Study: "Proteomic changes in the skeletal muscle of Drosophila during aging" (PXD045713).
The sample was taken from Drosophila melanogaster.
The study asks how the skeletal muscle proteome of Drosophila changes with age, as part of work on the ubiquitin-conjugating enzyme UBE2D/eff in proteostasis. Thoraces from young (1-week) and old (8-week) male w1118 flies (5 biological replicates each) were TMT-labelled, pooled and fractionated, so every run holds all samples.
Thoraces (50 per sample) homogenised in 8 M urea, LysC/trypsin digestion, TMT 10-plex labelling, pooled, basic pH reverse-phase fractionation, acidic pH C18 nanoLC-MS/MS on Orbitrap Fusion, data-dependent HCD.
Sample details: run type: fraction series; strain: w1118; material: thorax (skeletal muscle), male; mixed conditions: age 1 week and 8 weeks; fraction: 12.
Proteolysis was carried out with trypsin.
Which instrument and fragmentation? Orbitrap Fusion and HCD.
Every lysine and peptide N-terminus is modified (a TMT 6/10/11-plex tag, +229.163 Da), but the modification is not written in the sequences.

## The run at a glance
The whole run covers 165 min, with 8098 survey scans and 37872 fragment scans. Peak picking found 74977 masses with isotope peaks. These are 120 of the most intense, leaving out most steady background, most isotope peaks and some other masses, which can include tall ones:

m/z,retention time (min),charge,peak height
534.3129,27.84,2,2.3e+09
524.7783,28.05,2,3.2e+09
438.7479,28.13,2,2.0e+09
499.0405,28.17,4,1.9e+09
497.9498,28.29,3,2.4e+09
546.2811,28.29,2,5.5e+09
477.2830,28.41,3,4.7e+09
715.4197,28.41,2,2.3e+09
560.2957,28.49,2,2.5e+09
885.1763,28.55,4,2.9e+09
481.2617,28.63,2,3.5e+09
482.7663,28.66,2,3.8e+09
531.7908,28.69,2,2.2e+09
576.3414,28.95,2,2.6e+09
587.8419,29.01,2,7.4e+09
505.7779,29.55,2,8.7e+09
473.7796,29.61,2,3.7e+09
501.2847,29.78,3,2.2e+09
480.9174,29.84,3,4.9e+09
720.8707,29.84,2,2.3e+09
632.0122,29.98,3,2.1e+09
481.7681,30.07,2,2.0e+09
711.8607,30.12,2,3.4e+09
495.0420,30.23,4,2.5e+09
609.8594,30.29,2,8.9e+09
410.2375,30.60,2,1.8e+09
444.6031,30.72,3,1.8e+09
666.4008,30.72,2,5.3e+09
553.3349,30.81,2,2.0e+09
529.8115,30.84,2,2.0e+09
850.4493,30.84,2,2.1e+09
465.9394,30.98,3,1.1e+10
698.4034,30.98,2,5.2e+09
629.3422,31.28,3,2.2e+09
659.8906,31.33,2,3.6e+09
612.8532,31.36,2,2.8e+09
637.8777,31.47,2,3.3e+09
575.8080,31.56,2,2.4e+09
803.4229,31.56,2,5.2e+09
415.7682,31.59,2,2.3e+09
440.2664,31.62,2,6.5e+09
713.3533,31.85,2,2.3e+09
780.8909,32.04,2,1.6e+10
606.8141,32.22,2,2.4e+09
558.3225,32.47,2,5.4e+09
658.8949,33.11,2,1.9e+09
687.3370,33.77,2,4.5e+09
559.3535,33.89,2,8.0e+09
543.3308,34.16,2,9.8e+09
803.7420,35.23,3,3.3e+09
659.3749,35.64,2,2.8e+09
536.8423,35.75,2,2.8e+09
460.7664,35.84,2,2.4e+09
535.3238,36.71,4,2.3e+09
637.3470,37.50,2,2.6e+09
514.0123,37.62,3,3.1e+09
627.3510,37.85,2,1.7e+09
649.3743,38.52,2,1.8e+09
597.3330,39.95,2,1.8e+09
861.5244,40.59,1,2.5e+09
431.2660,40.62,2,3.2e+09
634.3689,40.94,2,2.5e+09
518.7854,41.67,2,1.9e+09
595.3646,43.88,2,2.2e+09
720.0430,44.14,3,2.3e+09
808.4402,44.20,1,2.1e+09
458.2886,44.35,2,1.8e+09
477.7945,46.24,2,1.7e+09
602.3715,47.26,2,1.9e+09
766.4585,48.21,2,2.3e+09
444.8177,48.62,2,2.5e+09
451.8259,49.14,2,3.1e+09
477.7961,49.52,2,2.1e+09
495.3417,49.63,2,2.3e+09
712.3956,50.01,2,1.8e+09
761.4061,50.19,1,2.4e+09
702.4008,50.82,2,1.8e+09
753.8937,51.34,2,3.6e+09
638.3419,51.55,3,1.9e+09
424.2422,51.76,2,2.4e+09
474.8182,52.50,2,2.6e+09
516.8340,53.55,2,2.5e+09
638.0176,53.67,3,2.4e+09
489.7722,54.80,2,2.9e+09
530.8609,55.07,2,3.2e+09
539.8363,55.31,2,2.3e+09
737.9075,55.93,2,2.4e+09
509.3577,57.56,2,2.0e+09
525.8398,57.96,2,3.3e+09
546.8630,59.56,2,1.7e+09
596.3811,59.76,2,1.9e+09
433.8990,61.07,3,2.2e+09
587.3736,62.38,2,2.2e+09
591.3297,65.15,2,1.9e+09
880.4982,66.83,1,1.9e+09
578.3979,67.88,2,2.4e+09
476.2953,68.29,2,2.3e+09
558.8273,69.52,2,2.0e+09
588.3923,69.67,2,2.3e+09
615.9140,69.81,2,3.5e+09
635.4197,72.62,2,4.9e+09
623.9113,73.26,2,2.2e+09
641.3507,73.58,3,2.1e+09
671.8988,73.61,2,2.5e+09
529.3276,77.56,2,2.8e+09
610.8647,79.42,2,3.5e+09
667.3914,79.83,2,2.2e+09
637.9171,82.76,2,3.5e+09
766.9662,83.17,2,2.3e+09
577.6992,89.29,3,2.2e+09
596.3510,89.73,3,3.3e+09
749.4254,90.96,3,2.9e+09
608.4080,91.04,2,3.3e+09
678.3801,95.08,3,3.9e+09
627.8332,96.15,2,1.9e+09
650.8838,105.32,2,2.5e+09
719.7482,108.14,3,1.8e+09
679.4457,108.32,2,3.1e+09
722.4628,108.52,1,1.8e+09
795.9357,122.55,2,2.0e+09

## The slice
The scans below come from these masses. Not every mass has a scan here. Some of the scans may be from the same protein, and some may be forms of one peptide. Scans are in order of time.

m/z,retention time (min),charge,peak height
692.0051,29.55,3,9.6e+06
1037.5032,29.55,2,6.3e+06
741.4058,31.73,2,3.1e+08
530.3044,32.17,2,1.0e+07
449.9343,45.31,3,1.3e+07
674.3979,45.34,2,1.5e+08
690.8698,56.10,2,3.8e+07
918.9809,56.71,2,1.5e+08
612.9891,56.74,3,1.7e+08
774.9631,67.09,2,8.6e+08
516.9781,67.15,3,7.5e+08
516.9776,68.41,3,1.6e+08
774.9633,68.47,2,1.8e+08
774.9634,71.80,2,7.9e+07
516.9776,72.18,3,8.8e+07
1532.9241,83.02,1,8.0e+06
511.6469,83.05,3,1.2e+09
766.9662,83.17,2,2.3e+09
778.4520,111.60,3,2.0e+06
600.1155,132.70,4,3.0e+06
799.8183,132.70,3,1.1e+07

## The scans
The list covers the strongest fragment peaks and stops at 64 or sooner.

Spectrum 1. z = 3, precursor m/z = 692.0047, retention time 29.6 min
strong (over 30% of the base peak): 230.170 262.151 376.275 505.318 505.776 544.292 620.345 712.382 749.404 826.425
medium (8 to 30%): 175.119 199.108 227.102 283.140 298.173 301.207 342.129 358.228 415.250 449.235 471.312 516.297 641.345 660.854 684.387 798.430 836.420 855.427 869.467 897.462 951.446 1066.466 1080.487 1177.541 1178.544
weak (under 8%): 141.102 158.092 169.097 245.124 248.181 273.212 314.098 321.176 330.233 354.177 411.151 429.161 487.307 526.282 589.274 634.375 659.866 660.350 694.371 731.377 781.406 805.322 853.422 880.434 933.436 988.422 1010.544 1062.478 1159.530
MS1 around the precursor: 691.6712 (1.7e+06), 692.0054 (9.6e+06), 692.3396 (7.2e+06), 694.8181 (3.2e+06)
Interpretation: ANEPANAPEDSEDEK (prob. 99%)
Protein: Hsc70-interacting protein 2 (HIP-R, Q86DS1)
Peak annotations:
internal PA-CO 141.102
internal PA 169.097
internal EP-CO 199.108
internal EP 227.102
whole tag 230.170
a1 273.212
internal PAN 283.140
b1 301.207
internal PED 342.129
internal PANA 354.177
y1 376.275
b2 415.250
internal PEDS 429.161
y2-H2O 487.307
y2 505.318
a3 516.297
b3-H2O 526.282
b3 544.292
y8²⁺ 589.274
y3 620.345
b4 641.345
a5 684.387
b5-H2O 694.371
b5 712.382
y4-H2O 731.377
a6 798.430
b6 826.425
y5 836.420
a7 869.467
b7-NH3 880.434
b7 897.462
y6-H2O 933.436
y6 951.446
y7-H2O 1062.478
y7 1080.487
y8-H2O 1159.530
y8 1177.541
y8 13C 1178.544

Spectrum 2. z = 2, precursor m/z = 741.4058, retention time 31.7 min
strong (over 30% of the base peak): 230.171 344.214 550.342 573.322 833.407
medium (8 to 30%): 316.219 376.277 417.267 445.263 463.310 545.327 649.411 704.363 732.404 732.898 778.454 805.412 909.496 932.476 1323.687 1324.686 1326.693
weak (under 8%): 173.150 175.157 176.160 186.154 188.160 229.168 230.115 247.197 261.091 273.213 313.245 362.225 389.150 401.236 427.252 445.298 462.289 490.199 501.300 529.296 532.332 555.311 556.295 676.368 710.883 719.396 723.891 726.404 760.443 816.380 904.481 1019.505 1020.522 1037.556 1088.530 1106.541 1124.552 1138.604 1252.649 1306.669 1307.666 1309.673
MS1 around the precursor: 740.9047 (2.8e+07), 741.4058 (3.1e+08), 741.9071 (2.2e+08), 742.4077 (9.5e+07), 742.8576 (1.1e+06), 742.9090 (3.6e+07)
Interpretation: NTQMEVSSK (prob. 99%)
Protein: EG:100G10.7 protein (Spg7, O76867)
Peak annotations:
internal TQ 230.115
whole tag 230.171
internal ME 261.091
a1 316.219
b1 344.214
y1 376.277
internal QME 389.150
a2 417.267
b2-H2O 427.252
b2 445.263
y2-H2O 445.298
y2 463.310
internal TQME 490.199
y3-H2O 532.332
a3 545.327
y3 550.342
b3-H2O 555.311
b3-NH3 556.295
b3 573.322
y4 649.411
a4 676.368
b4 704.363
precursor-H2O²⁺ 732.404
precursor-NH3²⁺ 732.898
y5-H2O 760.443
y5 778.454
a5 805.412
b5-NH3 816.380
b5 833.407
a6 904.481
y6 909.496
b6 932.476
b7 1019.505
y7-NH3 1020.522
y7 1037.556
b8-H2O 1088.530
b8 1106.541
y8 1138.604

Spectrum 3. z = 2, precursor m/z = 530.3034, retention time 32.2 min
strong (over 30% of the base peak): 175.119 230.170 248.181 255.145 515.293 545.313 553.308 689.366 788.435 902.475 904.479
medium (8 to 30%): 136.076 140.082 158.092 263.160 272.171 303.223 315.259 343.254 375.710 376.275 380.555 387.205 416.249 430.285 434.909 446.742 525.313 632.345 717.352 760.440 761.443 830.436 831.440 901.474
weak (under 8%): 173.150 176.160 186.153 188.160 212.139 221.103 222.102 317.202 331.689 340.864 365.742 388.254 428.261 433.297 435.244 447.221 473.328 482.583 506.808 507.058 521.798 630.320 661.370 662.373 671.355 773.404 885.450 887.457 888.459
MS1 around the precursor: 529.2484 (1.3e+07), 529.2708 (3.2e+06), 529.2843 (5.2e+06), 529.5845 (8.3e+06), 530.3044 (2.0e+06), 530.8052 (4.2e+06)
Interpretation: ISDSGVPR (prob. 99%)
Protein: DE-cadherin (shg, Q24298)
Peak annotations:
y1-NH3 158.092
y1 175.119
whole tag 230.170
y2-NH3 255.145
y2 272.171
a1 315.259
b1 343.254
y4 428.261
b2 430.285
y5 515.293
b3 545.313
y6 630.320
b4 632.345
a5 661.370
b5-H2O 671.355
b5 689.366
y7 717.352
a6 760.440
b6 788.435

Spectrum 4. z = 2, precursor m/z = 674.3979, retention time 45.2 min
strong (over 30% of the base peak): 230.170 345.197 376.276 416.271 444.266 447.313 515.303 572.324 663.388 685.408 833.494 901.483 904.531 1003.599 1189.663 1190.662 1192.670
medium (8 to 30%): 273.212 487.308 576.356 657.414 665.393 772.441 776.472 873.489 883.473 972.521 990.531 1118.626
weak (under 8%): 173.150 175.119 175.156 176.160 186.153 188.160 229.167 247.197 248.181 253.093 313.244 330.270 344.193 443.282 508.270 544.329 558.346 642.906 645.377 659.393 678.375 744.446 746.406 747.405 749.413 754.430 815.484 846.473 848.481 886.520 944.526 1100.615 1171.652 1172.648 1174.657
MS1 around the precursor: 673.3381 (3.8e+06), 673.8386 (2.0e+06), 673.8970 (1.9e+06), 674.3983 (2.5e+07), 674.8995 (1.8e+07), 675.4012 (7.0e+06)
Interpretation: DVAGLSEAK (prob. 99%)
Protein: EG:100G10.7 protein (Spg7, O76867)
Peak annotations:
whole tag 230.170
b1 345.197
y1 376.276
a2 416.271
b2 444.266
y2 447.313
a3 487.308
b3 515.303
a4 544.329
y3-H2O 558.346
b4 572.324
y3 576.356
y4-H2O 645.377
a5 657.414
y4 663.388
precursor-H2O²⁺ 665.393
b5 685.408
a6 744.446
b6-H2O 754.430
b6 772.441
y5 776.472
y6-H2O 815.484
y6 833.494
a7 873.489
b7-H2O 883.473
y7-H2O 886.520
b7 901.483
y7 904.531
a8 944.526
b8 972.521
y8 1003.599

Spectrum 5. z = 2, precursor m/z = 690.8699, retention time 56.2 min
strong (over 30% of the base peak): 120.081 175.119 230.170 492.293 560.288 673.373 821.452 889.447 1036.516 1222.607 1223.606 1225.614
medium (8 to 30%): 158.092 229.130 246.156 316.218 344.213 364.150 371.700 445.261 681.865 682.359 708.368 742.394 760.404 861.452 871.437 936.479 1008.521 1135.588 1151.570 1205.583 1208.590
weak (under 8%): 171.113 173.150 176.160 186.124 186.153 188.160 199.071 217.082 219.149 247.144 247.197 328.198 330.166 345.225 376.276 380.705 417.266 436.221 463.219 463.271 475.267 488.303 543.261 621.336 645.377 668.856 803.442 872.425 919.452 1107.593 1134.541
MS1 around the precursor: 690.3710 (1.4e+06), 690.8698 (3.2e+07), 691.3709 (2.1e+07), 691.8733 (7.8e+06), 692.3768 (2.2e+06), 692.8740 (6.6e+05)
Interpretation: NTDISEFVAR (prob. 99%)
Protein: mitogen-activated protein kinase kinase (lic, Q9U983)
Peak annotations:
immonium F 120.081
y1-NH3 158.092
internal VA 171.113
y1 175.119
internal TD-H2O 199.071
internal TD 217.082
internal FV-CO 219.149
y2-NH3 229.130
whole tag 230.170
y2 246.156
internal FV 247.144
a1 316.218
y3-NH3 328.198
internal TDI 330.166
b1 344.213
y3 345.225
internal SEF 364.150
a2 417.266
b2 445.261
internal SEFV 463.219
y4-NH3 475.267
y4 492.293
b3-NH3 543.261
b3 560.288
y5 621.336
a4 645.377
b4 673.373
precursor-H2O²⁺ 681.865
precursor-NH3²⁺ 682.359
y6 708.368
b5-H2O 742.394
b5 760.404
y7-H2O 803.442
y7 821.452
a6 861.452
b6-H2O 871.437
b6-NH3 872.425
b6 889.447
y8-NH3 919.452
y8 936.479
a7 1008.521
b7 1036.516
a8 1107.593
b8 1135.588

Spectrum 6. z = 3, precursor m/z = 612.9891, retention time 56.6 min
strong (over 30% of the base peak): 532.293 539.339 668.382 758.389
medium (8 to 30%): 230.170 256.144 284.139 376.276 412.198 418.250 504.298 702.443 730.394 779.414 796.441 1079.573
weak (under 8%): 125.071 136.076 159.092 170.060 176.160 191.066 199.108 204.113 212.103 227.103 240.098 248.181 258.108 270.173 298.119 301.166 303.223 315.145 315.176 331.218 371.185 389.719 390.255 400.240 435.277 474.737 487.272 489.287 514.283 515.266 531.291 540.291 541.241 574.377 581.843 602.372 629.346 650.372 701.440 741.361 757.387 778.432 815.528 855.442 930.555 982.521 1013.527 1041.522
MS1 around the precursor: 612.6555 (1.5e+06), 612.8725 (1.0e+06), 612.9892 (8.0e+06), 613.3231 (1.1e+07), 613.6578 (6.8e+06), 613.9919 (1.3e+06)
Interpretation: TSNPEPWQEYK (prob. 99%)
Protein: GEO09626p1 (ND-MLRQ, Q8SYJ2)
Peak annotations:
immonium Y 136.076
immonium W 159.092
internal PE-CO 199.108
internal NP 212.103
internal PE 227.103
whole tag 230.170
internal QE-H2O 240.098
internal PW-CO 256.144
internal QE 258.108
y2²⁺ 270.173
internal PW 284.139
a1 303.223
internal WQ 315.145
b1 331.218
y1 376.276
y4-H2O²⁺ 389.719
a2 390.255
b2-H2O 400.240
internal PWQ 412.198
b2 418.250
a3 504.298
b3-H2O 514.283
b3-NH3 515.266
b3 532.293
y2 539.339
y6²⁺ 540.291
internal EPWQ 541.241
b4 629.346
y3-H2O 650.372
y3 668.382
a5 730.394
b5-NH3 741.361
b5 758.389
y4-H2O 778.432
y4-NH3 779.414
y4 796.441
b6 855.442
y5 982.521
a7 1013.527
b7 1041.522
y6 1079.573

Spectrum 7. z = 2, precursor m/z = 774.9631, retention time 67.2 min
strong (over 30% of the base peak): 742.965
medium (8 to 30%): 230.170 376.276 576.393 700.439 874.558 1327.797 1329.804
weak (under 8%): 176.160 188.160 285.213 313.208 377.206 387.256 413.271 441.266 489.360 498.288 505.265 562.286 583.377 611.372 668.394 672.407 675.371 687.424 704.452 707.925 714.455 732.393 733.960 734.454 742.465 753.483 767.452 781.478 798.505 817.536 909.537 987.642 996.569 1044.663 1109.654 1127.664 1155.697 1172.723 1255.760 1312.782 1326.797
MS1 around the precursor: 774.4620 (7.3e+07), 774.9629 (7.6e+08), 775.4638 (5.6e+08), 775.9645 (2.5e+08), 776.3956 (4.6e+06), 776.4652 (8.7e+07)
Interpretation: M[Oxidation]QGLGLQSLK (prob. 99%)
Protein: GEO09626p1 (ND-MLRQ, Q8SYJ2)
Peak annotations:
whole tag 230.170
y1 376.276
b1 377.206
b2-CH4SO 441.266
y2 489.360
b3-CH4SO 498.288
b2 505.265
b3 562.286
y3 576.393
b4-CH4SO 611.372
b5-CH4SO 668.394
b4 675.371
y4-NH3 687.424
y4 704.452
b5 732.393
precursor-CH4SO²⁺ 742.965
b6-CH4SO 781.478
y5 817.536
y6 874.558
b7-CH4SO 909.537
y7 987.642
b8-CH4SO 996.569
y8 1044.663
b9-CH4SO 1109.654
y9-NH3 1155.697
y9 1172.723

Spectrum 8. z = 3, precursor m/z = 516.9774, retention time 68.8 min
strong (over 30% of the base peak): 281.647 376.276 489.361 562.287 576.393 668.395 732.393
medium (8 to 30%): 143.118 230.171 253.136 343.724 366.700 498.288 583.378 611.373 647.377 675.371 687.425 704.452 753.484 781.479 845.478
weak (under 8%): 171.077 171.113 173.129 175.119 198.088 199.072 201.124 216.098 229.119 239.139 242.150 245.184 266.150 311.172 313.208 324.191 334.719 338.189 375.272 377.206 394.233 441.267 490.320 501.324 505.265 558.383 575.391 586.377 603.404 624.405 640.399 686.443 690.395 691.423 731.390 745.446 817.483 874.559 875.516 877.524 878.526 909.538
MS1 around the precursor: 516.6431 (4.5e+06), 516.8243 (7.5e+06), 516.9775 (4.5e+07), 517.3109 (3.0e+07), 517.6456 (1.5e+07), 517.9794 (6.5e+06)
The same neutral mass as scan 7, in a different charge state, but 2 min later. Recurring here: that scan's b3, b4, b5, y1, y2, y3, y4 and y6.
Interpretation: M[Oxidation]QGLGLQSLK (prob. 99%)
Protein: GEO09626p1 (ND-MLRQ, Q8SYJ2)
Peak annotations:
internal GL-CO 143.118
internal GL 171.113
internal SL-CO 173.129
internal QS-H2O 198.088
internal SL 201.124
internal QS 216.098
whole tag 230.171
internal LQ 242.150
y2²⁺ 245.184
y4-H2O²⁺ 343.724
y1 376.276
b1 377.206
b2-CH4SO 441.267
y2 489.361
b3-CH4SO 498.288
b2 505.265
y3-H2O 558.383
b3 562.287
y3 576.393
b4-CH4SO 611.373
a4 647.377
b5-CH4SO 668.395
b4 675.371
y4-H2O 686.443
y4-NH3 687.425
y4 704.452
b5 732.393
b6-CH4SO 781.479
a6 817.483
b6 845.478
y6 874.559
b7-CH4SO 909.538

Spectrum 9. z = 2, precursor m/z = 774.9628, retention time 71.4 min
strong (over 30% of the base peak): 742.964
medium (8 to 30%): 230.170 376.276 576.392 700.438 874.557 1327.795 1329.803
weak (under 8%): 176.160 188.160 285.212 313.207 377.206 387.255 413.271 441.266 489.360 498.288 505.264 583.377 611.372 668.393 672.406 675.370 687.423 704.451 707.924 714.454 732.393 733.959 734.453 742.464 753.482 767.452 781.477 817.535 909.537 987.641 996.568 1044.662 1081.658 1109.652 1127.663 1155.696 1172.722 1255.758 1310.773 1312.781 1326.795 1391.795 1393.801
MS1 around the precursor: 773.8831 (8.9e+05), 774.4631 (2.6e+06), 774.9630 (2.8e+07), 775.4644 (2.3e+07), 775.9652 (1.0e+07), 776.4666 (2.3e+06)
The same precursor as scan 7, but 4 min later. Recurring here: that scan's y2, y3, y4, y5, y6, y7, y8 and y9.
Interpretation: M[Oxidation]QGLGLQSLK (prob. 99%)
Protein: GEO09626p1 (ND-MLRQ, Q8SYJ2)
Peak annotations:
whole tag 230.170
y1 376.276
b1 377.206
b2-CH4SO 441.266
y2 489.360
b3-CH4SO 498.288
b2 505.264
y3 576.392
b4-CH4SO 611.372
b5-CH4SO 668.393
b4 675.370
y4-NH3 687.423
y4 704.451
b5 732.393
precursor-CH4SO²⁺ 742.964
b6-CH4SO 781.477
y5 817.535
y6 874.557
b7-CH4SO 909.537
y7 987.641
b8-CH4SO 996.568
y8 1044.662
b9-CH4SO 1109.652
y9-NH3 1155.696
y9 1172.722

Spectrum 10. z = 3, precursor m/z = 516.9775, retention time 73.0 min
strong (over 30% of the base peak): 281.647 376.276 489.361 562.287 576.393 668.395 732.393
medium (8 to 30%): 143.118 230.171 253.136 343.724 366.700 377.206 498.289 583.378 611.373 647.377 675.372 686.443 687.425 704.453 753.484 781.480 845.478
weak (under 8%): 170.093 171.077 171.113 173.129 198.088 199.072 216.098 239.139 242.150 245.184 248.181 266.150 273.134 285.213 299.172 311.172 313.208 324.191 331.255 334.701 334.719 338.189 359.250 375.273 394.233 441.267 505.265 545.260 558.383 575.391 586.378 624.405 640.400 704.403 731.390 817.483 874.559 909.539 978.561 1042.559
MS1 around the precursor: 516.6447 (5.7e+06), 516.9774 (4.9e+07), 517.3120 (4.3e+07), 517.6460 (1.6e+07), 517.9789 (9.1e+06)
Same precursor as scan 8, but 4 min later. Recurring here: that scan's b5, b6, y1, y2, y2²⁺, y3, y4 and y6.
Interpretation: M[Oxidation]QGLGLQSLK (prob. 99%)
Protein: GEO09626p1 (ND-MLRQ, Q8SYJ2)
Peak annotations:
internal GL-CO 143.118
internal GL 171.113
internal QS-H2O 198.088
internal QS 216.098
whole tag 230.171
internal LQ 242.150
y2²⁺ 245.184
internal QGL 299.172
y4-H2O²⁺ 343.724
y1-NH3 359.250
y1 376.276
b1 377.206
b2-CH4SO 441.267
y2 489.361
b3-CH4SO 498.289
b2 505.265
b3-NH3 545.260
y3-H2O 558.383
b3 562.287
y3 576.393
b4-CH4SO 611.373
a4 647.377
b5-CH4SO 668.395
b4 675.372
y4-H2O 686.443
y4-NH3 687.425
y4 704.453
b5 732.393
b6-CH4SO 781.480
a6 817.483
b6 845.478
y6 874.559
b7-CH4SO 909.539
b8-H2O 1042.559

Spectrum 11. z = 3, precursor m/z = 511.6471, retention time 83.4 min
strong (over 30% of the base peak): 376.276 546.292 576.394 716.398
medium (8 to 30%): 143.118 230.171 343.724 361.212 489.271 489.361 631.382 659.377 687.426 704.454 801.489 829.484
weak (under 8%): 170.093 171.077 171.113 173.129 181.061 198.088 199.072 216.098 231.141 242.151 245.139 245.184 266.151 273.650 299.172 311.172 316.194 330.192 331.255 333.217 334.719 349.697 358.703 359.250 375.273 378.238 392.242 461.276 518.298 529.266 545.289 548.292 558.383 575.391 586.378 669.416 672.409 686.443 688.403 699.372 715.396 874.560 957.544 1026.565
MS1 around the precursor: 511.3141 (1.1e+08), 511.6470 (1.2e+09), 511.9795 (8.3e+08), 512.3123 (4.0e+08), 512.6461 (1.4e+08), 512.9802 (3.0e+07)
Relative to scan 8, the neutral mass is about 15.99 Da lighter. Recurring here: scan 8's y1, y2, y2²⁺, y3, y4 and y6. Moved by the same mass: scan 8's b1 to 361.212, b2 to 489.271, b3 to 546.292, b4 to 659.377, b5 to 716.398.
Interpretation: MQGLGLQSLK (prob. 99%)
Protein: GEO09626p1 (ND-MLRQ, Q8SYJ2)
Peak annotations:
internal GL-CO 143.118
internal GL 171.113
internal QS-H2O 198.088
internal QS 216.098
whole tag 230.171
internal LQ 242.151
y2²⁺ 245.184
internal QGL 299.172
a1 333.217
y4-H2O²⁺ 343.724
y1-NH3 359.250
b1 361.212
y1 376.276
a2 461.276
b2 489.271
y2 489.361
a3 518.298
b3-NH3 529.266
b3 546.292
y3-H2O 558.383
y3 576.394
a4 631.382
b4 659.377
y4-H2O 686.443
y4-NH3 687.426
a5 688.403
b5-NH3 699.372
y4 704.454
b5 716.398
a6 801.489
b6 829.484
y6 874.560
b7 957.544
b8-H2O 1026.565

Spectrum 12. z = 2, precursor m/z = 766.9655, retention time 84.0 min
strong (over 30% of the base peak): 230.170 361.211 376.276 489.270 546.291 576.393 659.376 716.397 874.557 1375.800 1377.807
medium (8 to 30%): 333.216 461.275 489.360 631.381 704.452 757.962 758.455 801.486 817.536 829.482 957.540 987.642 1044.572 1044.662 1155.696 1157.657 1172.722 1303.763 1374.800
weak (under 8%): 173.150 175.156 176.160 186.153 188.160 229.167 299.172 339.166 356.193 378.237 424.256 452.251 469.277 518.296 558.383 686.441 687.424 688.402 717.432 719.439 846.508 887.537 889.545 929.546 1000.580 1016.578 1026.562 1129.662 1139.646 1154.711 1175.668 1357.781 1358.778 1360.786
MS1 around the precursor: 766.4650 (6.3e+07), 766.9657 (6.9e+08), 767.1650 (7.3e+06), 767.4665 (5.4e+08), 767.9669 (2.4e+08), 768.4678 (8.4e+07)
The same neutral mass as scan 11, in a different charge state. Recurring here: that scan's b5, b6, b7, y1, y2, y3, y4 and y6.
Interpretation: MQGLGLQSLK (prob. 99%)
Protein: GEO09626p1 (ND-MLRQ, Q8SYJ2)
Peak annotations:
whole tag 230.170
internal QGL 299.172
a1 333.216
internal QGLG 356.193
b1 361.211
y1 376.276
a2 461.275
b2 489.270
y2 489.360
a3 518.296
b3 546.291
y3-H2O 558.383
y3 576.393
a4 631.381
b4 659.376
y4-H2O 686.441
y4-NH3 687.424
a5 688.402
y4 704.452
b5 716.397
precursor-H2O²⁺ 757.962
precursor-NH3²⁺ 758.455
a6 801.486
y5 817.536
b6 829.482
y6 874.557
a7 929.546
b7 957.540
y7 987.642
a8 1016.578
b8-H2O 1026.562
b8 1044.572
y8 1044.662
a9 1129.662
b9-H2O 1139.646
y9-H2O 1154.711
y9-NH3 1155.696
b9 1157.657
y9 1172.722

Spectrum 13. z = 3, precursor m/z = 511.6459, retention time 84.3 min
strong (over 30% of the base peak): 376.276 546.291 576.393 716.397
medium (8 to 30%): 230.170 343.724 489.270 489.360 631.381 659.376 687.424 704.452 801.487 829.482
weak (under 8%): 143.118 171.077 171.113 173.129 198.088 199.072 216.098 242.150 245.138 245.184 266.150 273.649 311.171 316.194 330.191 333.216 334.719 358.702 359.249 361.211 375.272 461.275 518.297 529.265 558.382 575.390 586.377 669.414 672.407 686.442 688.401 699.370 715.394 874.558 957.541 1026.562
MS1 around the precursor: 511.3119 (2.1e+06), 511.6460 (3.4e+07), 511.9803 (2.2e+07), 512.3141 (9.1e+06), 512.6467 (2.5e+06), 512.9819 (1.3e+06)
Same neutral mass as scan 12, at another charge and at about the same time. The peaks in common include scan 12's b5, b6, b7, y1, y2, y3, y4 and y6.
Interpretation: MQGLGLQSLK (prob. 99%)
Protein: GEO09626p1 (ND-MLRQ, Q8SYJ2)
Peak annotations:
internal GL-CO 143.118
internal GL 171.113
internal QS-H2O 198.088
internal QS 216.098
whole tag 230.170
internal LQ 242.150
y2²⁺ 245.184
a1 333.216
y4-H2O²⁺ 343.724
y1-NH3 359.249
b1 361.211
y1 376.276
a2 461.275
b2 489.270
y2 489.360
a3 518.297
b3-NH3 529.265
b3 546.291
y3-H2O 558.382
y3 576.393
a4 631.381
b4 659.376
y4-H2O 686.442
y4-NH3 687.424
a5 688.401
b5-NH3 699.370
y4 704.452
b5 716.397
a6 801.487
b6 829.482
y6 874.558
b7 957.541
b8-H2O 1026.562

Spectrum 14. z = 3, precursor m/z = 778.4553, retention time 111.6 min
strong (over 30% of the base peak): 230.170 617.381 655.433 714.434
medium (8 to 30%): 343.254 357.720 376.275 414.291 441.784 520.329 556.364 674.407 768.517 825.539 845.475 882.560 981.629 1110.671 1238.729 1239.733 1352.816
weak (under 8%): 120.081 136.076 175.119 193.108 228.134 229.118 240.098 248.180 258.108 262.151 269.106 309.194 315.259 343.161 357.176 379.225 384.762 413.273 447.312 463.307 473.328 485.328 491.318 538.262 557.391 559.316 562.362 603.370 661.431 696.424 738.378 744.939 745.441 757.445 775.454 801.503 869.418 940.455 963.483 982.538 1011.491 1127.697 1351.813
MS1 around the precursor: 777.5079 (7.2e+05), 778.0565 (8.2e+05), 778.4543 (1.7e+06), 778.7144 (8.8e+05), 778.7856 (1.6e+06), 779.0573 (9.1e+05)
Interpretation: LAAAVLGGVEQIHMPPGSK (prob. 99%)
Protein: rRNA 2'-O-methyltransferase fibrillarin (Fib, Q9W1V3)
Peak annotations:
internal LGG 228.134
internal VE 229.118
whole tag 230.170
internal EQ-H2O 240.098
internal EQ 258.108
internal HM 269.106
y4²⁺ 309.194
a1 315.259
internal GGVE 343.161
b1 343.254
internal VEQ 357.176
y5²⁺ 357.720
y1 376.275
b2 414.291
y2 463.307
b3 485.328
y3 520.329
b4 556.364
y4 617.381
b5 655.433
y5-H2O 696.424
y5 714.434
b13²⁺ 744.939
b13²⁺ 13C 745.441
b6 768.517
b7 825.539
y6 845.475
b8 882.560
b9 981.629
y7 982.538
b10 1110.671
b11 1238.729
b11 13C 1239.733
b12 1351.813
b12 13C 1352.816

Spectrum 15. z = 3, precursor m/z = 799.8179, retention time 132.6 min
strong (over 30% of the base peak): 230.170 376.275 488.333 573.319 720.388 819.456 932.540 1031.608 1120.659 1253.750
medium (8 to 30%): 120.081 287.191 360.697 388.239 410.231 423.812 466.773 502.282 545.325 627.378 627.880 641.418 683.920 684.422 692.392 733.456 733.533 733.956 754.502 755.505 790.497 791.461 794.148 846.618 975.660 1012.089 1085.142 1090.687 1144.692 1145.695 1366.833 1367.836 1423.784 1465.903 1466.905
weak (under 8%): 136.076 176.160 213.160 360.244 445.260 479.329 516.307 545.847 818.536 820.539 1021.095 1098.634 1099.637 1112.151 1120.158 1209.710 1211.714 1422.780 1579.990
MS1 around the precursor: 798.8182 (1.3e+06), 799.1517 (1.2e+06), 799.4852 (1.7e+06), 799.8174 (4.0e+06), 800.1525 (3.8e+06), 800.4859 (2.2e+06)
Interpretation: GTGGAFVLVLYDEIKK (prob. 99%)
Protein: ADP,ATP carrier protein (sesB, Q26365)
Peak annotations:
immonium F 120.081
immonium Y 136.076
internal VL 213.160
whole tag 230.170
b1 287.191
a2 360.244
y1 376.275
b2 388.239
y3²⁺ 423.812
b3 445.260
y4-H2O²⁺ 479.329
y4²⁺ 488.333
b4 502.282
a5 545.325
y5²⁺ 545.847
b5 573.319
y6²⁺ 627.378
y6²⁺ 13C 627.880
y7²⁺ 683.920
y7²⁺ 13C 684.422
a6 692.392
b6 720.388
y8²⁺ 733.456
y2 733.533
y8²⁺ 13C 733.956
a7 791.461
precursor-NH3³⁺ 794.148
b7 819.456
y3 846.618
b8 932.540
y4 975.660
b9 1031.608
y5 1090.687
b10 1144.692
b10 13C 1145.695
y6 1253.750
y7 1366.833
y7 13C 1367.836
b12 1422.780
b12 13C 1423.784
y8 1465.903
y8 13C 1466.905

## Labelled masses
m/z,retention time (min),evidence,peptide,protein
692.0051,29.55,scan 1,ANEPANAPEDSEDEK,HIP-R
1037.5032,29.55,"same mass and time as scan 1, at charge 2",ANEPANAPEDSEDEK,HIP-R
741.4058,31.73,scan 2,NTQMEVSSK,Spg7
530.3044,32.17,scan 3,ISDSGVPR,shg
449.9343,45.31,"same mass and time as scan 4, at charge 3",DVAGLSEAK,Spg7
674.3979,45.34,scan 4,DVAGLSEAK,Spg7
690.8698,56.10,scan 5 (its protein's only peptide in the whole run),NTDISEFVAR,lic (rests on one peptide)
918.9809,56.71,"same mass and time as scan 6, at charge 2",TSNPEPWQEYK,ND-MLRQ
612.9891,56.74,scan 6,TSNPEPWQEYK,ND-MLRQ
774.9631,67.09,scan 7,M[Oxidation]QGLGLQSLK,ND-MLRQ
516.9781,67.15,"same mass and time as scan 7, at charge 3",M[Oxidation]QGLGLQSLK,ND-MLRQ
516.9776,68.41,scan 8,M[Oxidation]QGLGLQSLK,ND-MLRQ
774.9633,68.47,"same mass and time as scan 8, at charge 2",M[Oxidation]QGLGLQSLK,ND-MLRQ
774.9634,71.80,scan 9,M[Oxidation]QGLGLQSLK,ND-MLRQ
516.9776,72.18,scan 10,M[Oxidation]QGLGLQSLK,ND-MLRQ
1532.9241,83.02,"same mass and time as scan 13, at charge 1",MQGLGLQSLK,ND-MLRQ
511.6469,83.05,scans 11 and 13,MQGLGLQSLK,ND-MLRQ
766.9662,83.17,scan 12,MQGLGLQSLK,ND-MLRQ
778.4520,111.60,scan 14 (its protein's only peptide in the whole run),LAAAVLGGVEQIHMPPGSK,Fib (rests on one peptide)
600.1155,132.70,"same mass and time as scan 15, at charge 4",GTGGAFVLVLYDEIKK,sesB
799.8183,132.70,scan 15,GTGGAFVLVLYDEIKK,sesB

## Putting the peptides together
- Scans 2 and 4: 2 peptides of EG:100G10.7 protein (Spg7, O76867). These scans cover residues 342-350 and 569-577 of its 819 residues.
- Scans 6, 7, 8, 9, 10, 11, 12 and 13: 2 peptides of GEO09626p1 (ND-MLRQ, Q8SYJ2). These scans cover residues 1-10 and 48-58 of its 83 residues.